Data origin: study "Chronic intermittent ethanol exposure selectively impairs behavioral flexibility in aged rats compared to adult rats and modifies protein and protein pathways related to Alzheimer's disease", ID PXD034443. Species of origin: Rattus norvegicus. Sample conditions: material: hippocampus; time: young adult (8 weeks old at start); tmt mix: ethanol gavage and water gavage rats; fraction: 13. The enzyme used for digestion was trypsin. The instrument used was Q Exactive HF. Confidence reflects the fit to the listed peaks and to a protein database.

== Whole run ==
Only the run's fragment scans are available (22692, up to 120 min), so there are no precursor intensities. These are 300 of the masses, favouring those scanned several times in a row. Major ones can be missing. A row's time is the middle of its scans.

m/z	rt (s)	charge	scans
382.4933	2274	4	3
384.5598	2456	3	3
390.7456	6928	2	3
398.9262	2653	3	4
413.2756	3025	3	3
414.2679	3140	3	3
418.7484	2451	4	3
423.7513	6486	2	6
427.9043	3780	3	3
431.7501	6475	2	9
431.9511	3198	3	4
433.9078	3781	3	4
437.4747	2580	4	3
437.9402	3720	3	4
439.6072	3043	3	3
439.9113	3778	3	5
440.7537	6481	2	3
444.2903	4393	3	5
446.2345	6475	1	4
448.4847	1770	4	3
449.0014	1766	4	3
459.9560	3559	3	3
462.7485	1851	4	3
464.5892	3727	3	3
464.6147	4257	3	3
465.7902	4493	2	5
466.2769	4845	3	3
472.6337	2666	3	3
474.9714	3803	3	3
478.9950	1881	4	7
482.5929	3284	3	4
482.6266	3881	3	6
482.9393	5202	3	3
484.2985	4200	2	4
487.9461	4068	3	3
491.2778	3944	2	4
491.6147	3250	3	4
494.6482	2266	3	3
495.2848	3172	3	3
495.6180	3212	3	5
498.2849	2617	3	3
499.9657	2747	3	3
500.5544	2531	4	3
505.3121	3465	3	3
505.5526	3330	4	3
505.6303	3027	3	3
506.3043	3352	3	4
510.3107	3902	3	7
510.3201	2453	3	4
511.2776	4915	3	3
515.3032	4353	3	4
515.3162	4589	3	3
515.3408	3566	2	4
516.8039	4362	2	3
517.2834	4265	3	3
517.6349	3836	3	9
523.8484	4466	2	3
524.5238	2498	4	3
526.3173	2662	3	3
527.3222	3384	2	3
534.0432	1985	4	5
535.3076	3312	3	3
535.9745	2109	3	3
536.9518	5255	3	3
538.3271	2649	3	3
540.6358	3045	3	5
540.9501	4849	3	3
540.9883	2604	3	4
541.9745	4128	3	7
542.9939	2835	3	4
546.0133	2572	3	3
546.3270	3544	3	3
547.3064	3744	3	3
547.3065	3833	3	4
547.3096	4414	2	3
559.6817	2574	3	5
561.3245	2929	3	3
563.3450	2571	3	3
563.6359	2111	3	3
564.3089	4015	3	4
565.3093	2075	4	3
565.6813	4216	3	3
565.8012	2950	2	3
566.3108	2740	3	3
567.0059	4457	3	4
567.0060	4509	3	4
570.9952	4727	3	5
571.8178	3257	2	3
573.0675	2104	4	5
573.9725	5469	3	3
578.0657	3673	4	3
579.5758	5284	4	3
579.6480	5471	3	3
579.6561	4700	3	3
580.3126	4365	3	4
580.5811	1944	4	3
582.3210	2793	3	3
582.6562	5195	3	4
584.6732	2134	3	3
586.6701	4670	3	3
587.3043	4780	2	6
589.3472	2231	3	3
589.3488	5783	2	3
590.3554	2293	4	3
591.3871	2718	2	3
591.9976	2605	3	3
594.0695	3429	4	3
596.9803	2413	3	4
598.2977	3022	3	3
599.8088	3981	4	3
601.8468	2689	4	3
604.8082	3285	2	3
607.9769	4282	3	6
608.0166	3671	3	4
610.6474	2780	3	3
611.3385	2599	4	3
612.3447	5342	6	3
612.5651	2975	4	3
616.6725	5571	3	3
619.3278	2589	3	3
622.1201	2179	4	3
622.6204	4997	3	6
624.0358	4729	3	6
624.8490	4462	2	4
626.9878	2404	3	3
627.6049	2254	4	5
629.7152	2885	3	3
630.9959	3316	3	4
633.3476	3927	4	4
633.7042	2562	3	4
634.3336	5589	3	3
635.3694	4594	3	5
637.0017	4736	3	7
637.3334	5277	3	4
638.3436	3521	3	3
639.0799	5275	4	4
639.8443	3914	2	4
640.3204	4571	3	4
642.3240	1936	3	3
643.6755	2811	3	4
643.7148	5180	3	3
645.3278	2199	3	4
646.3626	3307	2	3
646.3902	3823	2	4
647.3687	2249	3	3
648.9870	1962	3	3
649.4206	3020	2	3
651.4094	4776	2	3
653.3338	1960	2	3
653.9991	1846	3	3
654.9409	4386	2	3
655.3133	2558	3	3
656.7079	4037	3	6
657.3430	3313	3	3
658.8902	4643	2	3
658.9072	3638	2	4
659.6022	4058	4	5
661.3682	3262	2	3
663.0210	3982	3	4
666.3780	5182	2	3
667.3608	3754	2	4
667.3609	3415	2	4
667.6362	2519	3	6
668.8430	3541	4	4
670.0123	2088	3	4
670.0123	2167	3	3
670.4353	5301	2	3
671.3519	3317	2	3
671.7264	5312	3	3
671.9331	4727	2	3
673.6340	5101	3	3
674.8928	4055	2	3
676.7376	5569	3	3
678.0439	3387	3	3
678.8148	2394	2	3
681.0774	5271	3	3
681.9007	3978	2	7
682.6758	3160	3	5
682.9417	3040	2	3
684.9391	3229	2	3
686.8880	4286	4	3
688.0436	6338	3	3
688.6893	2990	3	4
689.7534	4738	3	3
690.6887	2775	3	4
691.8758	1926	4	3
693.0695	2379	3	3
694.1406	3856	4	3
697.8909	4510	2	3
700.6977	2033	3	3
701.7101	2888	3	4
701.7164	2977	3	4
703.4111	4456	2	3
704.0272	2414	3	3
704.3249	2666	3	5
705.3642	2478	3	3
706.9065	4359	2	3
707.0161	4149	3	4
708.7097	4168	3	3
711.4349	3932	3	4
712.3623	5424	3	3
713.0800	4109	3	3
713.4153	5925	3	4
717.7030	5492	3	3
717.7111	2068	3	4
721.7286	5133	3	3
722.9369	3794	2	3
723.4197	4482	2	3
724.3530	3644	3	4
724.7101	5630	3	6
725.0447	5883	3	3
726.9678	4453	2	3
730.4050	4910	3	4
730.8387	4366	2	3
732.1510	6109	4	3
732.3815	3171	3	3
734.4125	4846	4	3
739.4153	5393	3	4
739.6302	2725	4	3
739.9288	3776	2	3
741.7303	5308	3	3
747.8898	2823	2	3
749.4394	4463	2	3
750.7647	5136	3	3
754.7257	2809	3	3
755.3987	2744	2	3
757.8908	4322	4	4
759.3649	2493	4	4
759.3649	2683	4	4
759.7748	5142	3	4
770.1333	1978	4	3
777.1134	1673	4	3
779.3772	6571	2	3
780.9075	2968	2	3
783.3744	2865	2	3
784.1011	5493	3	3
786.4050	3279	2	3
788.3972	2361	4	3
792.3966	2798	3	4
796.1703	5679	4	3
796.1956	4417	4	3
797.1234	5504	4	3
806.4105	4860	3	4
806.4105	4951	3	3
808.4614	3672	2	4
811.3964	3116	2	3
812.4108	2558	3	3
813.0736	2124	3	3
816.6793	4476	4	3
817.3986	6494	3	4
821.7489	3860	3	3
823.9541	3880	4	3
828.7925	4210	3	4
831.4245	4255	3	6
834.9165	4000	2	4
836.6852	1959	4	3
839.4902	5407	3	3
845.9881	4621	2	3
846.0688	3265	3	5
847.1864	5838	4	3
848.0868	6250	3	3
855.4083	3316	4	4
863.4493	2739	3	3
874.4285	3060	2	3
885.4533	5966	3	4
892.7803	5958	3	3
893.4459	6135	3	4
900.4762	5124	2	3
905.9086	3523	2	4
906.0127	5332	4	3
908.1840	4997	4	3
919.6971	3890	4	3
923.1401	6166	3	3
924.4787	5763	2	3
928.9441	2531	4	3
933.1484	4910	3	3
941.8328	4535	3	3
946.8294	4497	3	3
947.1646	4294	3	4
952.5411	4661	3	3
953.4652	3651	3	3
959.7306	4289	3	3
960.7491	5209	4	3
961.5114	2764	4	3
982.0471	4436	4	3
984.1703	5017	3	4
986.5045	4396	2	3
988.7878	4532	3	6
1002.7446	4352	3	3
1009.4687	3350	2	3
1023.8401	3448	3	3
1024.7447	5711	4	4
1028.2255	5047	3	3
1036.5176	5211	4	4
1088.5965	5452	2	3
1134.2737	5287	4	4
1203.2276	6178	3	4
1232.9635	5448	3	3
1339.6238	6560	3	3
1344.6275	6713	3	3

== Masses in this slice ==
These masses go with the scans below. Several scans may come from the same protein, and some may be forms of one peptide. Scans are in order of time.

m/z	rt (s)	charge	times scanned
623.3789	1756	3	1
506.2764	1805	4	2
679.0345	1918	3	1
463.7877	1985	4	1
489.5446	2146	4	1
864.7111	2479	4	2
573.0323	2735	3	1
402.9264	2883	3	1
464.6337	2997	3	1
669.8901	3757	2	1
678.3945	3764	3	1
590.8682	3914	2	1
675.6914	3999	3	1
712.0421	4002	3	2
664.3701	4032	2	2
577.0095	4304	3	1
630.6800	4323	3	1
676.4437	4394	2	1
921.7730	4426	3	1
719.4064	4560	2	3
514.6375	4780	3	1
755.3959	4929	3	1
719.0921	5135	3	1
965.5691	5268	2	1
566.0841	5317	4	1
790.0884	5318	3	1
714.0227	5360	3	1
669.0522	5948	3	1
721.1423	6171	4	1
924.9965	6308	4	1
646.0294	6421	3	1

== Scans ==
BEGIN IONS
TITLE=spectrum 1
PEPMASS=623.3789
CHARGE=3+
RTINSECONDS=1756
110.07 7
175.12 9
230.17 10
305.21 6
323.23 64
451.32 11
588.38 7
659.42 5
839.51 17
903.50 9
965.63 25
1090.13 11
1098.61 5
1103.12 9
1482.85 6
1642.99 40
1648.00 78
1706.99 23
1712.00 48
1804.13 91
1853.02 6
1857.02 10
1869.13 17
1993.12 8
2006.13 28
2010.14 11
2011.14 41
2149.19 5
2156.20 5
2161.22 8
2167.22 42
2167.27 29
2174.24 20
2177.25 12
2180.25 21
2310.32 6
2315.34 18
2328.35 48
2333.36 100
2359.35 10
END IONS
Sequences that fit: {"[+304.2071]-K[+304.2071]VEPM[+15.9949]AHK[+304.2071]": "90%"}
Protein: Erythrocyte membrane protein band 4.1-like 2 (Epb41l2, A0A0G2K162)
Annotated peaks: 451.32 -> y1+ | 588.38 -> y2+ | 659.42 -> y3+ | 903.50 -> y5+ | 965.63 -> b3+ | 839.51 -> y5-CH4SO+ | 110.07 -> imm(H) | 305.21 -> whole tag

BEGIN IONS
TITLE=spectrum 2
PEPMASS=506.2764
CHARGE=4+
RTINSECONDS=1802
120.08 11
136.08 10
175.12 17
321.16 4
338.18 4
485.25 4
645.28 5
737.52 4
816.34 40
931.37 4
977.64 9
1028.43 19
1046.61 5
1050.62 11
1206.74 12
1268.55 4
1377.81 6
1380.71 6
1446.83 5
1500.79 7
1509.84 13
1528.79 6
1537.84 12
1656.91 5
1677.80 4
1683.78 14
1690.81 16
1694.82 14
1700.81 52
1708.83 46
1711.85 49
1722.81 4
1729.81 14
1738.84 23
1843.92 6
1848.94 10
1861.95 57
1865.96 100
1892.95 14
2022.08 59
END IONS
Sequences that fit: {"[+304.2071]-K[+304.2071]TRPDGNC[+57.0215]FYR": "99%"}
Protein: Ubiquitin thioesterase OTUB1 (Otub1, B2RYG6)
Annotated peaks: 175.12 -> y1+ | 338.18 -> y2+ | 485.25 -> y3+ | 645.28 -> y4+ | 816.34 -> y6+ | 931.37 -> y7+ | 1028.43 -> y8+ | 737.52 -> b1+ | 1206.74 -> b5+ | 1377.81 -> b7+ | 1537.84 -> b8+ | 321.16 -> y2-NH3+ | 1268.55 -> y10-NH3+ | 977.64 -> b3-NH3+ | 1509.84 -> a8+ | 2022.08 -> precursor+ | 120.08 -> imm(F) | 136.08 -> imm(Y)

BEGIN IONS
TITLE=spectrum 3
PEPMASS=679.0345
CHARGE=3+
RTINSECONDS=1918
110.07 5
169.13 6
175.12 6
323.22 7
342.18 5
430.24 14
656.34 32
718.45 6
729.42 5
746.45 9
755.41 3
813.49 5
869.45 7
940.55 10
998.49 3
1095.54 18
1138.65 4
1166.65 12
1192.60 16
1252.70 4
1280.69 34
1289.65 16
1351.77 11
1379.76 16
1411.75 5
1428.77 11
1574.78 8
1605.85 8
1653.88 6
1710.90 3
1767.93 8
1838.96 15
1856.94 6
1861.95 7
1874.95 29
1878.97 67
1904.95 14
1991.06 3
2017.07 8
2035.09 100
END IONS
Sequences that fit: {"[+304.2071]-RPTSPPPENVPEAPSR": "99%"}
Protein: exodeoxyribonuclease III (Trex1, F7F432)
Annotated peaks: 175.12 -> y1+ | 430.24 -> y4+ | 656.34 -> y6+ | 755.41 -> y7+ | 869.45 -> y8+ | 998.49 -> y9+ | 1095.54 -> y10+ | 1192.60 -> y11+ | 1289.65 -> y12+ | 1574.78 -> y15+ | 746.45 -> b4+ | 940.55 -> b6+ | 1166.65 -> b8+ | 1280.69 -> b9+ | 1379.76 -> b10+ | 1605.85 -> b12+ | 342.18 -> y3-NH3+ | 729.42 -> b4-NH3+ | 718.45 -> a4+ | 1138.65 -> a8+ | 1252.70 -> a9+ | 1351.77 -> a10+ | 2035.09 -> precursor+

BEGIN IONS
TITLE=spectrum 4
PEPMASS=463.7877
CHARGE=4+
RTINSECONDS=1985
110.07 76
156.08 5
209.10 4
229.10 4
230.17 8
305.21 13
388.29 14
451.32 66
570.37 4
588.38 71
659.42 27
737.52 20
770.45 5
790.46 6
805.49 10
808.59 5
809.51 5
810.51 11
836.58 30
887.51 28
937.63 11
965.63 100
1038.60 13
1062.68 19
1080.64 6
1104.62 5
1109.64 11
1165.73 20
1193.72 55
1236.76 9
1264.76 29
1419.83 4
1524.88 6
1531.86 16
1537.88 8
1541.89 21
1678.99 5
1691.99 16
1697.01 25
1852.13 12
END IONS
Compared with scan 1, the neutral mass is about 15.99 Da lighter. Recurring here: scan 1's b3+, y1+, y2+ and y3+. Moved by the same mass: scan 1's y5+ to 887.51.
Sequences that fit: {"[+304.2071]-K[+304.2071]VEPMAHK[+304.2071]": "99%"}
Protein: Erythrocyte membrane protein band 4.1-like 2 (Epb41l2, A0A0G2K162)
Annotated peaks: 451.32 -> y1+ | 588.38 -> y2+ | 659.42 -> y3+ | 790.46 -> y4+ | 887.51 -> y5+ | 737.52 -> b1+ | 836.58 -> b2+ | 965.63 -> b3+ | 1062.68 -> b4+ | 1193.72 -> b5+ | 1264.76 -> b6+ | 570.37 -> y2-H2O+ | 808.59 -> a2+ | 937.63 -> a3+ | 1165.73 -> a5+ | 1236.76 -> a6+ | 1852.13 -> precursor+ | 209.10 -> internal-AH | 229.10 -> internal-PM | 110.07 -> imm(H) | 305.21 -> whole tag

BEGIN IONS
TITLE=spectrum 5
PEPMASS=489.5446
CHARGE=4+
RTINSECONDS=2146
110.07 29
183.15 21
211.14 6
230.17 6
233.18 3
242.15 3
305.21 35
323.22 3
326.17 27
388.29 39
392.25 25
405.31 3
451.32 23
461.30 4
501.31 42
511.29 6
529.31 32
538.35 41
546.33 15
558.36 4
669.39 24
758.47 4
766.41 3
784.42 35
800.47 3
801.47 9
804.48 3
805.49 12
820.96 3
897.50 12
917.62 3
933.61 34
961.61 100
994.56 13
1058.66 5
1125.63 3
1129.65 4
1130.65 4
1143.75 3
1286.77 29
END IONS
Sequences that fit: {"[+304.2071]-SHK[+304.2071]PLDMSK[+304.2071]": "99%"}
Protein: Complement C4 (C4, P08649)
Annotated peaks: 451.32 -> y1+ | 538.35 -> y2+ | 669.39 -> y3+ | 784.42 -> y4+ | 897.50 -> y5+ | 994.56 -> y6+ | 392.25 -> b1+ | 529.31 -> b2+ | 961.61 -> b3+ | 1058.66 -> b4+ | 1286.77 -> b6+ | 766.41 -> y4-H2O+ | 511.29 -> b2-H2O+ | 501.31 -> a2+ | 933.61 -> a3+ | 183.15 -> internal-PL-CO | 211.14 -> internal-PL | 326.17 -> internal-PLD | 758.47 -> internal-K[+304.2071]PLD | 110.07 -> imm(H) | 305.21 -> whole tag

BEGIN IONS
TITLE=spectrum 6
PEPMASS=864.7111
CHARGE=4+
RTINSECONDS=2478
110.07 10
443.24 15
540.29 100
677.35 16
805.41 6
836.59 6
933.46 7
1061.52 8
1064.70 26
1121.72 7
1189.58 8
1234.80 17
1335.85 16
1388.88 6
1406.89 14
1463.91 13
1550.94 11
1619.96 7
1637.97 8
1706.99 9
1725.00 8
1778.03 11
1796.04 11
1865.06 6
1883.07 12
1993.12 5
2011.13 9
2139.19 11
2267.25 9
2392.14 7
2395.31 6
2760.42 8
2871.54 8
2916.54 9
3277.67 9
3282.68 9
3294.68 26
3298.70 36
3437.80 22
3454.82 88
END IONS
Sequences that fit: {"[+304.2071]-K[+304.2071]VLDGLTAGSSSASQQQQQQQHPPGNR": "99%"}
Protein: Syntaxin-binding protein 5 (Stxbp5, Q9WU70)
Annotated peaks: 443.24 -> y4+ | 540.29 -> y5+ | 677.35 -> y6+ | 805.41 -> y7+ | 933.46 -> y8+ | 1061.52 -> y9+ | 1189.58 -> y10+ | 2392.14 -> y23+ | 836.59 -> b2+ | 1064.70 -> b4+ | 1121.72 -> b5+ | 1234.80 -> b6+ | 1335.85 -> b7+ | 1406.89 -> b8+ | 1463.91 -> b9+ | 1550.94 -> b10+ | 1637.97 -> b11+ | 1725.00 -> b12+ | 1796.04 -> b13+ | 1883.07 -> b14+ | 2011.13 -> b15+ | 2139.19 -> b16+ | 2267.25 -> b17+ | 2395.31 -> b18+ | 2916.54 -> b22+ | 1388.88 -> b8-H2O+ | 1619.96 -> b11-H2O+ | 1706.99 -> b12-H2O+ | 1778.03 -> b13-H2O+ | 1865.06 -> b14-H2O+ | 1993.12 -> b15-H2O+ | 110.07 -> imm(H)

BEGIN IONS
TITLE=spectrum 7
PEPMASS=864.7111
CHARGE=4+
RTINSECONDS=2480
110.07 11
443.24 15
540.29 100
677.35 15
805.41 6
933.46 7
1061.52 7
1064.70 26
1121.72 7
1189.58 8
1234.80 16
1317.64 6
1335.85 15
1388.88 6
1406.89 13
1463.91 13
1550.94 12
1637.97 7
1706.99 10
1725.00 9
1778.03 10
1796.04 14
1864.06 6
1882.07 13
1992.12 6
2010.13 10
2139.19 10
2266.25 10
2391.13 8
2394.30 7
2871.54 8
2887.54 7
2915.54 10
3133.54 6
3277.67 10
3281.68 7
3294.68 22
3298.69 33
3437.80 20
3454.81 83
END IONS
The same precursor as scan 6 and at about the same time. Recurring here: scan 6's b16+, y4+, y5+, y6+, y7+, y8+, y9+ and y10+.
Sequences that fit: {"[+304.2071]-K[+304.2071]VLDGLTAGSSSASQQQQQQQHPPGNR": "99%"}
Protein: Syntaxin-binding protein 5 (Stxbp5, Q9WU70)
Annotated peaks: 443.24 -> y4+ | 540.29 -> y5+ | 677.35 -> y6+ | 805.41 -> y7+ | 933.46 -> y8+ | 1061.52 -> y9+ | 1189.58 -> y10+ | 1317.64 -> y11+ | 1064.70 -> b4+ | 1121.72 -> b5+ | 1234.80 -> b6+ | 1335.85 -> b7+ | 1406.89 -> b8+ | 1463.91 -> b9+ | 1550.94 -> b10+ | 1637.97 -> b11+ | 1725.00 -> b12+ | 1796.04 -> b13+ | 2139.19 -> b16+ | 1388.88 -> b8-H2O+ | 1706.99 -> b12-H2O+ | 1778.03 -> b13-H2O+ | 110.07 -> imm(H)

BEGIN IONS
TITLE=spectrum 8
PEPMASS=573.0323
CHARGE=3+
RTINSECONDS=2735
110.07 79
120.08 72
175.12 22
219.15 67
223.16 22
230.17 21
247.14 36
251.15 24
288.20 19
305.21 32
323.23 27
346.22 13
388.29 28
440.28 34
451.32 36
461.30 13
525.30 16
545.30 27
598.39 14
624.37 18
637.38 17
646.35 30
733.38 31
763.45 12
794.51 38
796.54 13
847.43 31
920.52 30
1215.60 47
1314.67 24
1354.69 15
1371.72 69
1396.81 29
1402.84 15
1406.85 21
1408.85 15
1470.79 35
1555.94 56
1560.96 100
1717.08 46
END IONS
Sequences that fit: {"[+304.2071]-EGK[+304.2071]PVFK[+304.2071]": "90%"}
Protein: cAMP and cAMP-inhibited cGMP 3',5'-cyclic phosphodiesterase 10A (Pde10a, Q9QYJ6)
Annotated peaks: 451.32 -> y1+ | 598.39 -> y2+ | 794.51 -> y4+ | 1717.08 -> precursor+ | 120.08 -> imm(F) | 305.21 -> whole tag

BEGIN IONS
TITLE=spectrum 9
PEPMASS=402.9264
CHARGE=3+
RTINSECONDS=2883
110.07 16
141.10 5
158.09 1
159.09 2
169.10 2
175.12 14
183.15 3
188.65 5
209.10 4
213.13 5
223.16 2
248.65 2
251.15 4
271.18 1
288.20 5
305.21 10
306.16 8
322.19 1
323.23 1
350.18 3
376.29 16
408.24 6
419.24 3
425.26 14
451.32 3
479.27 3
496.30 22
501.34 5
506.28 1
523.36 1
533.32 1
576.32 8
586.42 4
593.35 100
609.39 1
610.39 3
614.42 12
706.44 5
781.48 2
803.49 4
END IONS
Sequences that fit: {"[+304.2071]-VPLPAHLR": "99%"}
Protein: Transmembrane protein 121B (Tmem121b, M0R697)
Annotated peaks: 175.12 -> y1+ | 288.20 -> y2+ | 425.26 -> y3+ | 213.13 -> y3++ | 496.30 -> y4+ | 248.65 -> y4++ | 593.35 -> y5+ | 706.44 -> y6+ | 803.49 -> y7+ | 501.34 -> b2+ | 614.42 -> b3+ | 158.09 -> y1-NH3+ | 271.18 -> y2-NH3+ | 408.24 -> y3-NH3+ | 479.27 -> y4-NH3+ | 576.32 -> y5-NH3+ | 376.29 -> a1+ | 586.42 -> a3+ | 141.10 -> internal-PA-CO | 169.10 -> internal-PA | 209.10 -> internal-AH | 223.16 -> internal-HL-CO | 251.15 -> internal-HL | 306.16 -> internal-PAH | 322.19 -> internal-AHL | 419.24 -> internal-LPAH | 110.07 -> imm(H) | 305.21 -> whole tag

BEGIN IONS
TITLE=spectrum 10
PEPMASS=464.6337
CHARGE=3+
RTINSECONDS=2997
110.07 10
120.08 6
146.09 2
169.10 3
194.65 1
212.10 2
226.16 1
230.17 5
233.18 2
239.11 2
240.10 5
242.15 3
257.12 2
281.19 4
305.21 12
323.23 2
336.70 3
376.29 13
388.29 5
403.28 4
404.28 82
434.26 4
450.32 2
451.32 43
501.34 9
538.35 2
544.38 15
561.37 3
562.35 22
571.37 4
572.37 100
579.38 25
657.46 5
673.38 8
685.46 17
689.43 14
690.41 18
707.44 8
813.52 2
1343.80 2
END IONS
Sequences that fit: {"[+304.2071]-VPAIQQK[+304.2071]": "50%", "[+304.2071]-VPALQQK[+304.2071]": "50%"}
I/L variants: identical fragment masses.
Protein: Short chain dehydrogenase/reductase family 42E, member 2 (Sdr42e2, A0ABK0LF30)
Annotated peaks for the first candidate: 451.32 -> y1+ | 226.16 -> y1++ | 579.38 -> y2+ | 707.44 -> y3+ | 404.28 -> b1+ | 501.34 -> b2+ | 572.37 -> b3+ | 685.46 -> b4+ | 813.52 -> b5+ | 561.37 -> y2-H2O+ | 562.35 -> y2-NH3+ | 689.43 -> y3-H2O+ | 690.41 -> y3-NH3+ | 376.29 -> a1+ | 544.38 -> a3+ | 657.46 -> a4+ | 169.10 -> internal-PA | 242.15 -> internal-IQ | 257.12 -> internal-QQ | 305.21 -> whole tag

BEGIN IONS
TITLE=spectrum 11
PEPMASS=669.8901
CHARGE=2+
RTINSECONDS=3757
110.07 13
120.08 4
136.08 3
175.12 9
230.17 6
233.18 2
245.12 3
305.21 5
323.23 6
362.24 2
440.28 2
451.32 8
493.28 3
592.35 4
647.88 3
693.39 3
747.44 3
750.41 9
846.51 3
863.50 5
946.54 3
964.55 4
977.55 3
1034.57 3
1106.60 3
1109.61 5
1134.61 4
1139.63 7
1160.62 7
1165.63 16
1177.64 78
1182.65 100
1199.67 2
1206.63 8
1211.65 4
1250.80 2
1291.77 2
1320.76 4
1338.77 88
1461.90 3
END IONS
Sequences that fit: {"[+304.2071]-GMVTGLTLSR": "90%"}
Protein: FGGY carbohydrate kinase domain-containing protein (Fggy, F1LSP9)
Annotated peaks: 175.12 -> y1+ | 747.44 -> y7+ | 846.51 -> y8+ | 977.55 -> y9+ | 362.24 -> b1+ | 493.28 -> b2+ | 592.35 -> b3+ | 693.39 -> b4+ | 750.41 -> b5+ | 863.50 -> b6+ | 964.55 -> b7+ | 245.12 -> y2-NH3+ | 946.54 -> b7-H2O+ | 1338.77 -> precursor+ | 305.21 -> whole tag

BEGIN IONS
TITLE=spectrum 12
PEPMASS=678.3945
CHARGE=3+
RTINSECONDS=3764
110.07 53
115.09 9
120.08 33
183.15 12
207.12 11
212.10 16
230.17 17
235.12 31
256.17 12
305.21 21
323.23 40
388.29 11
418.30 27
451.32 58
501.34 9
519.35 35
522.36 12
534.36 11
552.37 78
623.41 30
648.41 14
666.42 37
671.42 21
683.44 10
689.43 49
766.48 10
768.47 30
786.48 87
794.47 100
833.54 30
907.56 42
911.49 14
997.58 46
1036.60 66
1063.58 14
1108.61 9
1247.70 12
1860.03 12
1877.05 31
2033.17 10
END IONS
Sequences that fit: {"[+304.2071]-LTFQLEPNPHTK[+304.2071]": "99%"}
Protein: Receptor tyrosine-protein kinase erbB-3 (Erbb3, Q62799)
Annotated peaks: 451.32 -> y1+ | 552.37 -> y2+ | 689.43 -> y3+ | 786.48 -> y4+ | 997.58 -> y6+ | 418.30 -> b1+ | 519.35 -> b2+ | 666.42 -> b3+ | 794.47 -> b4+ | 907.56 -> b5+ | 1036.60 -> b6+ | 1247.70 -> b8+ | 534.36 -> y2-H2O+ | 671.42 -> y3-H2O+ | 768.47 -> y4-H2O+ | 1108.61 -> y7-H2O+ | 501.34 -> b2-H2O+ | 648.41 -> b3-H2O+ | 766.48 -> a4+ | 2033.17 -> precursor+ | 207.12 -> internal-PH-CO | 212.10 -> internal-PN | 235.12 -> internal-PH | 110.07 -> imm(H) | 120.08 -> imm(F) | 305.21 -> whole tag

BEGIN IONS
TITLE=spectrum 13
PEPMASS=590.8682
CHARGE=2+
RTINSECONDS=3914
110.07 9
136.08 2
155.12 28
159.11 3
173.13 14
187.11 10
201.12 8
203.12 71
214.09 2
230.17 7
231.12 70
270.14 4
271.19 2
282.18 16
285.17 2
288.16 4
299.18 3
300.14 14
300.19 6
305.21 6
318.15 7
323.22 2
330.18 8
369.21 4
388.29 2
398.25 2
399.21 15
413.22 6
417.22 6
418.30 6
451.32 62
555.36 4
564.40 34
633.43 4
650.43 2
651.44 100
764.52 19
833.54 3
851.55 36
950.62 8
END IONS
Sequences that fit: {"VMVSISLK[+304.2071]": "99%"}
Protein: Actin-related protein 2/3 complex subunit 2 (Arpc2, P85970)
Annotated peaks: 451.32 -> y1+ | 564.40 -> y2+ | 651.44 -> y3+ | 764.52 -> y4+ | 851.55 -> y5+ | 950.62 -> y6+ | 231.12 -> b2+ | 330.18 -> b3+ | 417.22 -> b4+ | 633.43 -> y3-H2O+ | 833.54 -> y5-H2O+ | 399.21 -> b4-H2O+ | 203.12 -> a2+ | 159.11 -> internal-VS-CO | 173.13 -> internal-SI-CO | 187.11 -> internal-VS | 201.12 -> internal-SI | 270.14 -> internal-SIS-H2O | 282.18 -> internal-VSI-H2O | 288.16 -> internal-SIS | 300.14 -> internal-MVS-H2O | 300.19 -> internal-VSI | 318.15 -> internal-MVS | 305.21 -> whole tag

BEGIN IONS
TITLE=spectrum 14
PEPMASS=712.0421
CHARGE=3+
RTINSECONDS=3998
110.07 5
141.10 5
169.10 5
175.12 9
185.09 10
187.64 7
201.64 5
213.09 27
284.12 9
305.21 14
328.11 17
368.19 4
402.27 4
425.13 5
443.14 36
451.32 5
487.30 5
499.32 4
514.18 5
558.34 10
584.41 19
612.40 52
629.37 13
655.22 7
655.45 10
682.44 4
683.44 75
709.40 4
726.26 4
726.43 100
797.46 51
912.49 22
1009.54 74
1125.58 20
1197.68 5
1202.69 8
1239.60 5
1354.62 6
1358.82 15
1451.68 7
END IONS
Sequences that fit: {"[+304.2071]-PPLAPDDDPDAPAAQLAR": "99%"}
Protein: ProSAAS (Pcsk1n, Q9QXU9)
Annotated peaks: 175.12 -> y1+ | 487.30 -> y4+ | 558.34 -> y5+ | 629.37 -> y6+ | 726.43 -> y7+ | 797.46 -> y8+ | 912.49 -> y9+ | 1009.54 -> y10+ | 1239.60 -> y12+ | 1354.62 -> y13+ | 1451.68 -> y14+ | 402.27 -> b1+ | 499.32 -> b2+ | 612.40 -> b3+ | 683.44 -> b4+ | 1125.58 -> b8+ | 709.40 -> y7-NH3+ | 584.41 -> a3+ | 655.45 -> a4+ | 141.10 -> internal-AP-CO | 169.10 -> internal-AP | 185.09 -> internal-PD-CO | 213.09 -> internal-PD | 284.12 -> internal-APD | 328.11 -> internal-PDD | 368.19 -> internal-PAAQ | 443.14 -> internal-PDDD | 655.22 -> internal-PDDDPD | 305.21 -> whole tag

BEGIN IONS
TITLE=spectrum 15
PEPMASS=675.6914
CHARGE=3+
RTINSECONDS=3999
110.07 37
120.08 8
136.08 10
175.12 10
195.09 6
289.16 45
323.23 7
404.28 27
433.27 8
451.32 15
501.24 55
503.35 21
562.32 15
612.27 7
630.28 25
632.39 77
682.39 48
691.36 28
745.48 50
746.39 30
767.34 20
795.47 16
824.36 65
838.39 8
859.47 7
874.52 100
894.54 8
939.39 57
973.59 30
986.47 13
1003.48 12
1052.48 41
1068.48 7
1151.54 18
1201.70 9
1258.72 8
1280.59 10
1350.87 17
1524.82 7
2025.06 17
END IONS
Sequences that fit: {"[+304.2071]-VVELEVLDGHEPDGGR": "99%"}
Protein: RCG20886 (Acot3, A6JDS8)
Annotated peaks: 175.12 -> y1+ | 289.16 -> y3+ | 501.24 -> y5+ | 630.28 -> y6+ | 767.34 -> y7+ | 824.36 -> y8+ | 939.39 -> y9+ | 1052.48 -> y10+ | 1151.54 -> y11+ | 1280.59 -> y12+ | 404.28 -> b1+ | 503.35 -> b2+ | 632.39 -> b3+ | 745.48 -> b4+ | 874.52 -> b5+ | 973.59 -> b6+ | 1201.70 -> b8+ | 1258.72 -> b9+ | 1524.82 -> b11+ | 612.27 -> y6-H2O+ | 2025.06 -> precursor+ | 195.09 -> internal-GH | 110.07 -> imm(H)

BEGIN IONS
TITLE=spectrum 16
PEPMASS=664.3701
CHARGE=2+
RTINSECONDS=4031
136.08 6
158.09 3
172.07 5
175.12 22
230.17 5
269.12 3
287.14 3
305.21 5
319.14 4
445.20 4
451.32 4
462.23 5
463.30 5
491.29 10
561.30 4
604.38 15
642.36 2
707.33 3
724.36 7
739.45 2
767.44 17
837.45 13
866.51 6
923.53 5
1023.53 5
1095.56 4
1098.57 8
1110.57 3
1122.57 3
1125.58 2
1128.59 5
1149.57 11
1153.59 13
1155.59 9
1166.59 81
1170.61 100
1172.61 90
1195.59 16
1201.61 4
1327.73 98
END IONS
Sequences that fit: {"[+304.2071]-WLYVGTER": "99%"}
Protein: Syntaxin-binding protein 5 (Stxbp5, Q9WU70)
Annotated peaks: 175.12 -> y1+ | 462.23 -> y4+ | 561.30 -> y5+ | 724.36 -> y6+ | 837.45 -> y7+ | 491.29 -> b1+ | 604.38 -> b2+ | 767.44 -> b3+ | 866.51 -> b4+ | 923.53 -> b5+ | 158.09 -> y1-NH3+ | 287.14 -> y2-NH3+ | 445.20 -> y4-NH3+ | 707.33 -> y6-NH3+ | 463.30 -> a1+ | 739.45 -> a3+ | 1327.73 -> precursor+ | 136.08 -> imm(Y) | 305.21 -> whole tag

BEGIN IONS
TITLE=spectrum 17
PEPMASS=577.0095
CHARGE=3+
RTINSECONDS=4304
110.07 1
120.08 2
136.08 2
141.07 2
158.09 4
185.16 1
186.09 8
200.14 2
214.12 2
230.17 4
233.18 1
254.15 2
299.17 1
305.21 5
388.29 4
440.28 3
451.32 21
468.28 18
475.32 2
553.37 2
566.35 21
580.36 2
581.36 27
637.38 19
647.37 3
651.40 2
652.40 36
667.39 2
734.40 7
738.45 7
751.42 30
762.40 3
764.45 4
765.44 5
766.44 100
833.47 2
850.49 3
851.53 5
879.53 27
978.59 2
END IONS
Sequences that fit: {"[+304.2071]-YIANLVNADK[+304.2071]": "99%"}
Protein: Vacuolar protein sorting-associated protein 33B (Vps33b, Q63616)
Annotated peaks: 451.32 -> y1+ | 566.35 -> y2+ | 637.38 -> y3+ | 751.42 -> y4+ | 850.49 -> y5+ | 468.28 -> b1+ | 581.36 -> b2+ | 652.40 -> b3+ | 766.44 -> b4+ | 879.53 -> b5+ | 978.59 -> b6+ | 734.40 -> y4-NH3+ | 833.47 -> y5-NH3+ | 440.28 -> a1+ | 553.37 -> a2+ | 738.45 -> a4+ | 851.53 -> a5+ | 158.09 -> internal-AN-CO | 186.09 -> internal-AN | 214.12 -> internal-VN | 299.17 -> internal-IAN | 136.08 -> imm(Y) | 305.21 -> whole tag

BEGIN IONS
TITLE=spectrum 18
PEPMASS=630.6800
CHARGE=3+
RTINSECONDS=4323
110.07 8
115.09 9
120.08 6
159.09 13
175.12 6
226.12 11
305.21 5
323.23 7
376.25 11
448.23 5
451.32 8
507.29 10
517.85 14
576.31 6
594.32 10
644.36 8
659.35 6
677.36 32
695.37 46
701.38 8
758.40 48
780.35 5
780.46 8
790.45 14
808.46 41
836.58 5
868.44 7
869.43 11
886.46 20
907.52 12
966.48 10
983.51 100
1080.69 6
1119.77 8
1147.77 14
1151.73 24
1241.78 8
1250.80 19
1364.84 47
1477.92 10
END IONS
Sequences that fit: {"[+304.2071]-AMSTLVPQGGPVLC[+57.0215]R": "99%"}
Protein: Metastasis-associated gene family, member 2 (Mta2, B2GV01)
Annotated peaks: 175.12 -> y1+ | 448.23 -> y3+ | 644.36 -> y5+ | 701.38 -> y6+ | 758.40 -> y7+ | 886.46 -> y8+ | 983.51 -> y9+ | 376.25 -> b1+ | 507.29 -> b2+ | 594.32 -> b3+ | 695.37 -> b4+ | 808.46 -> b5+ | 907.52 -> b6+ | 869.43 -> y8-NH3+ | 966.48 -> y9-NH3+ | 576.31 -> b3-H2O+ | 677.36 -> b4-H2O+ | 790.45 -> b5-H2O+ | 780.46 -> a5+ | 226.12 -> internal-PQ | 305.21 -> whole tag

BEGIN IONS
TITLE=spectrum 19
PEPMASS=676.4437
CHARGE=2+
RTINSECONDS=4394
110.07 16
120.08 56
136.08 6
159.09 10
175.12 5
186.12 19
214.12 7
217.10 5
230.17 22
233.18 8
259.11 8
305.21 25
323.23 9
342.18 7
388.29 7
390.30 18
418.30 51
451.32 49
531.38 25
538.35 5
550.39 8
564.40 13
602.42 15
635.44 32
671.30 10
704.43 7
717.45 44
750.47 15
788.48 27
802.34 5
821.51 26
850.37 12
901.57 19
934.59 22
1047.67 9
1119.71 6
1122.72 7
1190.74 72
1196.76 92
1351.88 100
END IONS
Sequences that fit: {"[+304.2071]-LIADALK[+304.2071]": "99%"}
Protein: Similar to putative RNA methyltransferase (Predicted) (Mrm3, A6HGV3)
Annotated peaks: 451.32 -> y1+ | 564.40 -> y2+ | 635.44 -> y3+ | 750.47 -> y4+ | 821.51 -> y5+ | 934.59 -> y6+ | 418.30 -> b1+ | 531.38 -> b2+ | 602.42 -> b3+ | 717.45 -> b4+ | 788.48 -> b5+ | 901.57 -> b6+ | 390.30 -> a1+ | 1351.88 -> precursor+ | 305.21 -> whole tag

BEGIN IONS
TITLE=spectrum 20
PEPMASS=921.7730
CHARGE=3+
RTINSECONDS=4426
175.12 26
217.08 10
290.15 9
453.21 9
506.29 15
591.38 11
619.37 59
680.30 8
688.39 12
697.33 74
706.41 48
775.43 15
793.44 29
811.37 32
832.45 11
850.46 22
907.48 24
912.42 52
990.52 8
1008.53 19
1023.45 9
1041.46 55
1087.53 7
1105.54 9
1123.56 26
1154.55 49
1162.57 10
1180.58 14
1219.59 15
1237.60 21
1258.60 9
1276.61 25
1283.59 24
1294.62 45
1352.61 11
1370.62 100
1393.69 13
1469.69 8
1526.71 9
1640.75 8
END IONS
Sequences that fit: {"[+304.2071]-GSGLSSGGTDGGGVSELETNPFYDR": "99%"}
Protein: ATP synthase mitochondrial F1 complex assembly factor 1 (Predicted), isoform CRA_a (Atpaf1, A6JZ48)
Annotated peaks: 175.12 -> y1+ | 290.15 -> y2+ | 453.21 -> y3+ | 697.33 -> y5+ | 811.37 -> y6+ | 912.42 -> y7+ | 1041.46 -> y8+ | 1154.55 -> y9+ | 1283.59 -> y10+ | 1370.62 -> y11+ | 1469.69 -> y12+ | 1526.71 -> y13+ | 1640.75 -> y15+ | 506.29 -> b3+ | 619.37 -> b4+ | 706.41 -> b5+ | 793.44 -> b6+ | 850.46 -> b7+ | 907.48 -> b8+ | 1008.53 -> b9+ | 1123.56 -> b10+ | 1180.58 -> b11+ | 1237.60 -> b12+ | 1294.62 -> b13+ | 1393.69 -> b14+ | 680.30 -> y5-NH3+ | 1023.45 -> y8-H2O+ | 1352.61 -> y11-H2O+ | 688.39 -> b5-H2O+ | 775.43 -> b6-H2O+ | 832.45 -> b7-H2O+ | 990.52 -> b9-H2O+ | 1105.54 -> b10-H2O+ | 1162.57 -> b11-H2O+ | 1219.59 -> b12-H2O+ | 1276.61 -> b13-H2O+ | 591.38 -> a4+ | 217.08 -> internal-TD

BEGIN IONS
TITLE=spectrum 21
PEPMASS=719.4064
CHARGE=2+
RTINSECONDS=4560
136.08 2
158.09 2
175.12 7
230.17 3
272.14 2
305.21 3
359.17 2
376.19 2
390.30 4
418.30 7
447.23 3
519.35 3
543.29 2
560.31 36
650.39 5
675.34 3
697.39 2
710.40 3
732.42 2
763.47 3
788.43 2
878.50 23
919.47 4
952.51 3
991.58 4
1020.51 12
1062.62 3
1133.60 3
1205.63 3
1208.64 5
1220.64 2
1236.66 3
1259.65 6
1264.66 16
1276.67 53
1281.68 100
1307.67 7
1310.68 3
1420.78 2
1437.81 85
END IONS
Sequences that fit: {"[+304.2071]-LTMLDIASNR": "99%"}
Protein: Protein phosphatase 1 regulatory subunit 7 (Ppp1r7, Q5HZV9)
Annotated peaks: 175.12 -> y1+ | 376.19 -> y3+ | 447.23 -> y4+ | 560.31 -> y5+ | 675.34 -> y6+ | 788.43 -> y7+ | 919.47 -> y8+ | 1020.51 -> y9+ | 418.30 -> b1+ | 519.35 -> b2+ | 650.39 -> b3+ | 763.47 -> b4+ | 878.50 -> b5+ | 991.58 -> b6+ | 1062.62 -> b7+ | 158.09 -> y1-NH3+ | 272.14 -> y2-NH3+ | 359.17 -> y3-NH3+ | 543.29 -> y5-NH3+ | 390.30 -> a1+ | 710.40 -> precursor-H2O++ | 1437.81 -> precursor+ | 305.21 -> whole tag

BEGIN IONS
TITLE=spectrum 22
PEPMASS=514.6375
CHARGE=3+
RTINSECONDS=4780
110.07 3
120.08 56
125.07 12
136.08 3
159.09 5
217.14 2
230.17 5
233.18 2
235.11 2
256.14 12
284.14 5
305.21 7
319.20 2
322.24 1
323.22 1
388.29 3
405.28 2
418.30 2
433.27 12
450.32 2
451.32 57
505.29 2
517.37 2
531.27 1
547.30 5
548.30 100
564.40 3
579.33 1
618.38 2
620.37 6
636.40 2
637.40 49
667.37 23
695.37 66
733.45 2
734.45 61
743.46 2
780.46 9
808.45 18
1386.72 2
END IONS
Sequences that fit: {"[+304.2071]-QDFLPWK[+304.2071]": "99%"}
Protein: Metastasis-associated gene family, member 2 (Mta2, B2GV01)
Annotated peaks: 451.32 -> y1+ | 637.40 -> y2+ | 319.20 -> y2++ | 734.45 -> y3+ | 433.27 -> b1+ | 548.30 -> b2+ | 695.37 -> b3+ | 808.45 -> b4+ | 620.37 -> y2-NH3+ | 531.27 -> b2-NH3+ | 405.28 -> a1+ | 667.37 -> a3+ | 780.46 -> a4+ | 256.14 -> internal-PW-CO | 284.14 -> internal-PW | 120.08 -> imm(F) | 159.09 -> imm(W) | 305.21 -> whole tag

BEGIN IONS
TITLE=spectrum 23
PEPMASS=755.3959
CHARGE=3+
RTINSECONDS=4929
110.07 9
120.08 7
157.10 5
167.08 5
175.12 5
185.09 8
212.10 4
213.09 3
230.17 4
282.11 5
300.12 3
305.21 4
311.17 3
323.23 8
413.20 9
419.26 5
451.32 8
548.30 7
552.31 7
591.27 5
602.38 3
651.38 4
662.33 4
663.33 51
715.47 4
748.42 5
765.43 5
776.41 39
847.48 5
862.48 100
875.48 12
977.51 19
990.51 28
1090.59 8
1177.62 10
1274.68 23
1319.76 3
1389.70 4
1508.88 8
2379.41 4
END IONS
Sequences that fit: {"[+304.2071]-NEDLVDPSLDPNVYITR": "99%"}
Protein: Netrin receptor UNC5A (Unc5a, O08721)
Annotated peaks: 175.12 -> y1+ | 552.31 -> y4+ | 651.38 -> y5+ | 765.43 -> y6+ | 862.48 -> y7+ | 977.51 -> y8+ | 1090.59 -> y9+ | 1177.62 -> y10+ | 1274.68 -> y11+ | 1389.70 -> y12+ | 419.26 -> b1+ | 548.30 -> b2+ | 663.33 -> b3+ | 776.41 -> b4+ | 875.48 -> b5+ | 990.51 -> b6+ | 748.42 -> a4+ | 847.48 -> a5+ | 157.10 -> internal-PS-CO | 167.08 -> internal-PS-H2O | 185.09 -> internal-PS | 212.10 -> internal-PN | 213.09 -> internal-DP | 282.11 -> internal-DPS-H2O | 300.12 -> internal-DPS | 311.17 -> internal-PNV | 413.20 -> internal-DPSL | 305.21 -> whole tag

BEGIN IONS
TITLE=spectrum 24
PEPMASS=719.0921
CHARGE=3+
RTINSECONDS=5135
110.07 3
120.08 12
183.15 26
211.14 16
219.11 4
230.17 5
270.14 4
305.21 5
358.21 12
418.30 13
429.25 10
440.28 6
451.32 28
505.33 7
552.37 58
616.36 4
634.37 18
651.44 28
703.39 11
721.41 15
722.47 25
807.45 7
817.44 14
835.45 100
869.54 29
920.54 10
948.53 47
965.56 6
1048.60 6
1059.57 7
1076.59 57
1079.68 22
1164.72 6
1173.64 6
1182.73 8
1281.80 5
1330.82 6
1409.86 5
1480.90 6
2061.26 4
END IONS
Sequences that fit: {"[+304.2071]-LSESNIQPIFAVTK[+304.2071]": "99%"}
Protein: Integrin beta (Itgb2, A0A9K3Y824)
Annotated peaks: 451.32 -> y1+ | 552.37 -> y2+ | 651.44 -> y3+ | 722.47 -> y4+ | 869.54 -> y5+ | 1079.68 -> y7+ | 418.30 -> b1+ | 505.33 -> b2+ | 634.37 -> b3+ | 721.41 -> b4+ | 835.45 -> b5+ | 948.53 -> b6+ | 1076.59 -> b7+ | 1173.64 -> b8+ | 616.36 -> b3-H2O+ | 703.39 -> b4-H2O+ | 817.44 -> b5-H2O+ | 1059.57 -> b7-NH3+ | 807.45 -> a5+ | 920.54 -> a6+ | 1048.60 -> a7+ | 183.15 -> internal-PI-CO | 211.14 -> internal-PI | 219.11 -> internal-FA | 358.21 -> internal-PIF | 429.25 -> internal-PIFA | 120.08 -> imm(F) | 305.21 -> whole tag

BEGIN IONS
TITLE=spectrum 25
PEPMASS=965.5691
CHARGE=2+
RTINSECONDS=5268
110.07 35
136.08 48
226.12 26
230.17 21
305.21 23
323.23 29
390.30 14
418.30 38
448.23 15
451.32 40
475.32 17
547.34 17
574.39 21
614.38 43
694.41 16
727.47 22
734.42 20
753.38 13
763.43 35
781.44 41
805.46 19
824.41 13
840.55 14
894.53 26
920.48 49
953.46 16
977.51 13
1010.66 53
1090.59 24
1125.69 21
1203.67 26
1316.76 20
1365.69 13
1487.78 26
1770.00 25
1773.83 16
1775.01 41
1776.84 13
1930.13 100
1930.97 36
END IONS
Sequences that fit: {"[+304.2071]-LGVC[+57.0215]AN[+0.9840]GLLIYK[+304.2071]": "99%"}
Protein: Erythrocyte membrane protein band 4.1-like 2 (Epb41l2, A0A0G2K162)
Annotated peaks: 451.32 -> y1+ | 614.38 -> y2+ | 727.47 -> y3+ | 840.55 -> y4+ | 1010.66 -> y6+ | 1125.69 -> y7+ | 418.30 -> b1+ | 475.32 -> b2+ | 574.39 -> b3+ | 734.42 -> b4+ | 805.46 -> b5+ | 920.48 -> b6+ | 977.51 -> b7+ | 1090.59 -> b8+ | 1203.67 -> b9+ | 1316.76 -> b10+ | 390.30 -> a1+ | 1930.13 -> precursor+ | 136.08 -> imm(Y) | 305.21 -> whole tag

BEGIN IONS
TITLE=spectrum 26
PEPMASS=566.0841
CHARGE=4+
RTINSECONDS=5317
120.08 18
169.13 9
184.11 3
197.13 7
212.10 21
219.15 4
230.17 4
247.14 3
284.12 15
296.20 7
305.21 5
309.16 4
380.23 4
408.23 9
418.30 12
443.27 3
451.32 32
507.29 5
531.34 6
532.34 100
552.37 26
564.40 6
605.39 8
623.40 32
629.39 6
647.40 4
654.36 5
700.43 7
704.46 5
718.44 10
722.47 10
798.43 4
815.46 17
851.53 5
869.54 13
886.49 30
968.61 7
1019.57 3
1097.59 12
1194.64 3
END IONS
Sequences that fit: {"[+304.2071]-LNPADAPNPVVFVATK[+304.2071]": "99%"}
Protein: Metastasis-associated gene family, member 2 (Mta2, B2GV01)
Annotated peaks: 451.32 -> y1+ | 552.37 -> y2+ | 623.40 -> y3+ | 722.47 -> y4+ | 869.54 -> y5+ | 968.61 -> y6+ | 418.30 -> b1+ | 532.34 -> b2+ | 629.39 -> b3+ | 700.43 -> b4+ | 815.46 -> b5+ | 886.49 -> b6+ | 1097.59 -> b8+ | 1194.64 -> b9+ | 605.39 -> y3-H2O+ | 704.46 -> y4-H2O+ | 851.53 -> y5-H2O+ | 798.43 -> b5-NH3+ | 169.13 -> internal-PV-CO | 184.11 -> internal-NP-CO | 197.13 -> internal-PV | 212.10 -> internal-NP | 219.15 -> internal-VF-CO | 247.14 -> internal-VF | 284.12 -> internal-PAD | 296.20 -> internal-PVV | 309.16 -> internal-PNP | 408.23 -> internal-PNPV | 443.27 -> internal-PVVF | 507.29 -> internal-PNPVV | 654.36 -> internal-PNPVVF | 120.08 -> imm(F) | 305.21 -> whole tag

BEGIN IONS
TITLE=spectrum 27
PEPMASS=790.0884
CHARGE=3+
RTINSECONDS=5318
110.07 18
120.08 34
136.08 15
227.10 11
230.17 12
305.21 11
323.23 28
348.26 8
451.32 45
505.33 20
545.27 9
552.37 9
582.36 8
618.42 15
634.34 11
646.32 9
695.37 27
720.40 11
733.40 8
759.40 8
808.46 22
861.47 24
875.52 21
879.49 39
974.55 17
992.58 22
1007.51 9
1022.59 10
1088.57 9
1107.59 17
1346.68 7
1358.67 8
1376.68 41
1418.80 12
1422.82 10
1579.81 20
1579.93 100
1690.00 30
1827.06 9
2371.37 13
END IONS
Sequences that fit: {"[+304.2071]-ATSMLALPGSQTFLTPGESR": "90%"}
Protein: Pleckstrin homology and RhoGEF domain containing G1 (Plekhg1, A0ABK0LJM1)
Annotated peaks: 545.27 -> y5+ | 646.32 -> y6+ | 759.40 -> y7+ | 1007.51 -> y9+ | 1376.68 -> y13+ | 695.37 -> b4+ | 808.46 -> b5+ | 879.49 -> b6+ | 992.58 -> b7+ | 1358.67 -> y13-H2O+ | 348.26 -> a1+ | 120.08 -> imm(F) | 305.21 -> whole tag

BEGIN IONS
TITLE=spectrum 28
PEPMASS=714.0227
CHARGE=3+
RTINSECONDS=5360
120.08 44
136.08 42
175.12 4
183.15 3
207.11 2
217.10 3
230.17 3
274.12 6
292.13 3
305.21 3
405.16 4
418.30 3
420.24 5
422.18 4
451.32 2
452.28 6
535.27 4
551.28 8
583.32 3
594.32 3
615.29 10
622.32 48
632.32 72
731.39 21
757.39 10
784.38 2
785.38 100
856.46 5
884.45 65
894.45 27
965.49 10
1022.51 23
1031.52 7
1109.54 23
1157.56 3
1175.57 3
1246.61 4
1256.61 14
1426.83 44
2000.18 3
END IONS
Sequences that fit: {"[+304.2071]-DMAYVFSGAYVPLSC[+57.0215]R": "99%"}
Protein: Vacuolar protein sorting-associated protein 33B (Vps33b, Q63616)
Annotated peaks: 175.12 -> y1+ | 422.18 -> y3+ | 535.27 -> y4+ | 632.32 -> y5+ | 731.39 -> y6+ | 894.45 -> y7+ | 965.49 -> y8+ | 1022.51 -> y9+ | 1109.54 -> y10+ | 1256.61 -> y11+ | 420.24 -> b1+ | 551.28 -> b2+ | 622.32 -> b3+ | 785.38 -> b4+ | 884.45 -> b5+ | 1031.52 -> b6+ | 1175.57 -> b8+ | 1246.61 -> b9+ | 405.16 -> y3-NH3+ | 615.29 -> y5-NH3+ | 1157.56 -> b8-H2O+ | 594.32 -> a3+ | 757.39 -> a4+ | 856.46 -> a5+ | 274.12 -> internal-FSG-H2O | 292.13 -> internal-FSG | 120.08 -> imm(F) | 136.08 -> imm(Y) | 305.21 -> whole tag

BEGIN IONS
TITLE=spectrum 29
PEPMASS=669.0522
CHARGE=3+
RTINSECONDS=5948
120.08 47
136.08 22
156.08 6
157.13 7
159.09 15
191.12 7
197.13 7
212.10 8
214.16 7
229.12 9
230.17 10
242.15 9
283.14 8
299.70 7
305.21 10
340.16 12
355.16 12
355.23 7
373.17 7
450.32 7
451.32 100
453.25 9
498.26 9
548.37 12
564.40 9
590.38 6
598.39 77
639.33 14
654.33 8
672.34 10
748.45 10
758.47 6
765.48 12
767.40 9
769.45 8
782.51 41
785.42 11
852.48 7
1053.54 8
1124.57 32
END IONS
Sequences that fit: {"LDGSIWLGPNAVLAFK[+304.2071]": "99%"}
Protein: L-2-hydroxyglutarate dehydrogenase, mitochondrial (L2hgdh, D3ZVS2)
Annotated peaks: 451.32 -> y1+ | 598.39 -> y2+ | 299.70 -> y2++ | 782.51 -> y4+ | 229.12 -> b2+ | 373.17 -> b4+ | 672.34 -> b6+ | 785.42 -> b7+ | 1053.54 -> b10+ | 1124.57 -> b11+ | 765.48 -> y4-NH3+ | 355.16 -> b4-H2O+ | 654.33 -> b6-H2O+ | 212.10 -> internal-PN | 283.14 -> internal-PNA | 340.16 -> internal-GPNA | 355.23 -> internal-AVLA | 120.08 -> imm(F) | 159.09 -> imm(W) | 305.21 -> whole tag

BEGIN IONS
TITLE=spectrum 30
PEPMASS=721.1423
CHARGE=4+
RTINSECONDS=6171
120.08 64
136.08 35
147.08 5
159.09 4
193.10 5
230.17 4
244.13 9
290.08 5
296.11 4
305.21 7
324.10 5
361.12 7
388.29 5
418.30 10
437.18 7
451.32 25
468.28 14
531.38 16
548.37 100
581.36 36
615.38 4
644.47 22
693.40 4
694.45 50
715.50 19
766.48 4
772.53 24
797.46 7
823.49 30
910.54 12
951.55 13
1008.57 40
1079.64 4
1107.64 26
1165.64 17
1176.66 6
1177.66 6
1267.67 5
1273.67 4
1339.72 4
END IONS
Sequences that fit: {"[+304.2071]-YIIEQGVC[+57.0215]YLVLC[+57.0215]EAAFPK[+304.2071]": "99%"}
Protein: Vesicle-trafficking protein SEC22b (Sec22b, Q4KM74)
Annotated peaks: 451.32 -> y1+ | 548.37 -> y2+ | 766.48 -> y4+ | 468.28 -> b1+ | 581.36 -> b2+ | 694.45 -> b3+ | 823.49 -> b4+ | 951.55 -> b5+ | 1008.57 -> b6+ | 1107.64 -> b7+ | 1267.67 -> b8+ | 1079.64 -> a7+ | 290.08 -> internal-C[+57.0215]E | 296.11 -> internal-C[+57.0215]Y-CO | 324.10 -> internal-C[+57.0215]Y | 361.12 -> internal-C[+57.0215]EA | 437.18 -> internal-C[+57.0215]YL | 120.08 -> imm(F) | 136.08 -> imm(Y) | 305.21 -> whole tag

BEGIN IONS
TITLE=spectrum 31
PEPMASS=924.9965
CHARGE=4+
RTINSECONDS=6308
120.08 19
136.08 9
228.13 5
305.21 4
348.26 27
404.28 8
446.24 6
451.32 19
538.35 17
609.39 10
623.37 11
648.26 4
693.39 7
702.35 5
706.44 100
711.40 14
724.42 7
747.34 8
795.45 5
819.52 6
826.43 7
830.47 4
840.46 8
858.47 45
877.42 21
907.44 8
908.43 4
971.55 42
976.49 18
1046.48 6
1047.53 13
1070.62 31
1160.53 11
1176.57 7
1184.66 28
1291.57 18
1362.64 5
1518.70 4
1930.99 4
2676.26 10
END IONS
Sequences that fit: {"[+304.2071]-VYGSFLVNPESGYNVSLLYDLENLPASK[+304.2071]": "90%"}
Protein: Actin-related protein 2/3 complex subunit 2 (Arpc2, P85970)
Annotated peaks: 451.32 -> y1+ | 538.35 -> y2+ | 609.39 -> y3+ | 706.44 -> y4+ | 819.52 -> y5+ | 404.28 -> b1+ | 711.40 -> b4+ | 858.47 -> b5+ | 971.55 -> b6+ | 1070.62 -> b7+ | 1184.66 -> b8+ | 1930.99 -> b15+ | 693.39 -> b4-H2O+ | 840.46 -> b5-H2O+ | 830.47 -> a5+ | 228.13 -> internal-NL | 648.26 -> internal-PESGYN | 120.08 -> imm(F) | 136.08 -> imm(Y) | 305.21 -> whole tag

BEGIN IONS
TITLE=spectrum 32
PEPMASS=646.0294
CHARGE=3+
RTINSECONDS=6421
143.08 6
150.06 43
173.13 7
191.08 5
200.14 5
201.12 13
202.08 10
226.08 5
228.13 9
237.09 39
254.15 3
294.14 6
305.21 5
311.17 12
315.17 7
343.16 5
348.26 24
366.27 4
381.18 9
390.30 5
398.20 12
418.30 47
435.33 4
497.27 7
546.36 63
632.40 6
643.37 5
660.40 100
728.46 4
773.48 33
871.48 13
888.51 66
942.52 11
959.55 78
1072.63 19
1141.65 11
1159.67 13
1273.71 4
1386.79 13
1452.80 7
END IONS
Sequences that fit: {"[+304.2071]-LQNLDALSNLTVLSM": "99%"}
Protein: Protein phosphatase 1 regulatory subunit 7 (Ppp1r7, Q5HZV9)
Annotated peaks: 150.06 -> y1+ | 237.09 -> y2+ | 418.30 -> b1+ | 546.36 -> b2+ | 660.40 -> b3+ | 773.48 -> b4+ | 888.51 -> b5+ | 959.55 -> b6+ | 1072.63 -> b7+ | 1159.67 -> b8+ | 1273.71 -> b9+ | 1386.79 -> b10+ | 643.37 -> b3-NH3+ | 871.48 -> b5-NH3+ | 942.52 -> b6-NH3+ | 1141.65 -> b8-H2O+ | 390.30 -> a1+ | 632.40 -> a3+ | 173.13 -> internal-LS-CO | 200.14 -> internal-NL-CO | 201.12 -> internal-LS | 202.08 -> internal-SN | 228.13 -> internal-NL | 315.17 -> internal-LSN | 343.16 -> internal-NLD | 305.21 -> whole tag

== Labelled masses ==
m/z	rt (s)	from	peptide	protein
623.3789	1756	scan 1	[+304.2071]-K[+304.2071]VEPM[+15.9949]AHK[+304.2071]	Epb41l2
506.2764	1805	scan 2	[+304.2071]-K[+304.2071]TRPDGNC[+57.0215]FYR	Otub1
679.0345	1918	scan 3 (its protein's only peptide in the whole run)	[+304.2071]-RPTSPPPENVPEAPSR	Trex1 (rests on one peptide)
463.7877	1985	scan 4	[+304.2071]-K[+304.2071]VEPMAHK[+304.2071]	Epb41l2
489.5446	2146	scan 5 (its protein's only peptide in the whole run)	[+304.2071]-SHK[+304.2071]PLDMSK[+304.2071]	C4 (rests on one peptide)
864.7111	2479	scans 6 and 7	[+304.2071]-K[+304.2071]VLDGLTAGSSSASQQQQQQQHPPGNR	Stxbp5
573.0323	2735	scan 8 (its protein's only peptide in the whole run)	[+304.2071]-EGK[+304.2071]PVFK[+304.2071]	Pde10a (rests on one peptide)
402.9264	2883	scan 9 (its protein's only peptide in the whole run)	[+304.2071]-VPLPAHLR	Tmem121b (rests on one peptide)
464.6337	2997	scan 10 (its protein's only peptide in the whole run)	[+304.2071]-VPAIQQK[+304.2071] (I or L uncertain)	Sdr42e2 (rests on one peptide)
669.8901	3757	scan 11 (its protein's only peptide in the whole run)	[+304.2071]-GMVTGLTLSR	Fggy (rests on one peptide)
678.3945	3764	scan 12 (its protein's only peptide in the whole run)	[+304.2071]-LTFQLEPNPHTK[+304.2071]	Erbb3 (rests on one peptide)
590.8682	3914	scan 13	VMVSISLK[+304.2071]	Arpc2
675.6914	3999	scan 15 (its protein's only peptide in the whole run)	[+304.2071]-VVELEVLDGHEPDGGR	Acot3 (rests on one peptide)
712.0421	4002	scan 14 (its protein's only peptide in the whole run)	[+304.2071]-PPLAPDDDPDAPAAQLAR	Pcsk1n (rests on one peptide)
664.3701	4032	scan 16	[+304.2071]-WLYVGTER	Stxbp5
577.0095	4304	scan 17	[+304.2071]-YIANLVNADK[+304.2071]	Vps33b
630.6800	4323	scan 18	[+304.2071]-AMSTLVPQGGPVLC[+57.0215]R	Mta2
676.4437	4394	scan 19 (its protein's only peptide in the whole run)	[+304.2071]-LIADALK[+304.2071]	Mrm3 (rests on one peptide)
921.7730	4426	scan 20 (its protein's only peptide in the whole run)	[+304.2071]-GSGLSSGGTDGGGVSELETNPFYDR	Atpaf1 (rests on one peptide)
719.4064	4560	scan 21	[+304.2071]-LTMLDIASNR	Ppp1r7
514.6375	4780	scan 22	[+304.2071]-QDFLPWK[+304.2071]	Mta2
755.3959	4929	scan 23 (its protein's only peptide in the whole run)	[+304.2071]-NEDLVDPSLDPNVYITR	Unc5a (rests on one peptide)
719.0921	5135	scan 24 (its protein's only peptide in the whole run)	[+304.2071]-LSESNIQPIFAVTK[+304.2071]	Itgb2 (rests on one peptide)
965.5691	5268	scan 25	[+304.2071]-LGVC[+57.0215]AN[+0.9840]GLLIYK[+304.2071]	Epb41l2
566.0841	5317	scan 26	[+304.2071]-LNPADAPNPVVFVATK[+304.2071]	Mta2
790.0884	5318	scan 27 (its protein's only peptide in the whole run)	[+304.2071]-ATSMLALPGSQTFLTPGESR	Plekhg1 (rests on one peptide)
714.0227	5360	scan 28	[+304.2071]-DMAYVFSGAYVPLSC[+57.0215]R	Vps33b
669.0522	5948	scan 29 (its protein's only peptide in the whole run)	LDGSIWLGPNAVLAFK[+304.2071]	L2hgdh (rests on one peptide)
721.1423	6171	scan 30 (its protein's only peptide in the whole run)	[+304.2071]-YIIEQGVC[+57.0215]YLVLC[+57.0215]EAAFPK[+304.2071]	Sec22b (rests on one peptide)
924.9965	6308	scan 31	[+304.2071]-VYGSFLVNPESGYNVSLLYDLENLPASK[+304.2071]	Arpc2
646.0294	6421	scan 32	[+304.2071]-LQNLDALSNLTVLSM	Ppp1r7

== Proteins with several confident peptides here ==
- Scans 1, 4 and 25: 2 peptides of Erythrocyte membrane protein band 4.1-like 2 (Epb41l2, A0A0G2K162). These scans cover residues 416-427 and 769-776 of its 1048 residues.
- Scans 6, 7 and 16: 2 peptides of Syntaxin-binding protein 5 (Stxbp5, Q9WU70). These scans cover residues 8-34 and 157-164 of its 1152 residues.
- Scans 13 and 31: 2 peptides of Actin-related protein 2/3 complex subunit 2 (Arpc2, P85970). These scans cover residues 55-62 and 79-106 of its 300 residues.
- Scans 17 and 28: 2 peptides of Vacuolar protein sorting-associated protein 33B (Vps33b, Q63616). These scans cover residues 94-103 and 508-523 of its 617 residues.
- Scans 18, 22 and 26: 3 peptides of Metastasis-associated gene family, member 2 (Mta2, B2GV01). These scans cover residues 248-262, 292-298 and 596-611 of its 668 residues.
- Scans 21 and 32: 2 peptides of Protein phosphatase 1 regulatory subunit 7 (Ppp1r7, Q5HZV9). These scans cover residues 223-237 and 276-285 of its 360 residues.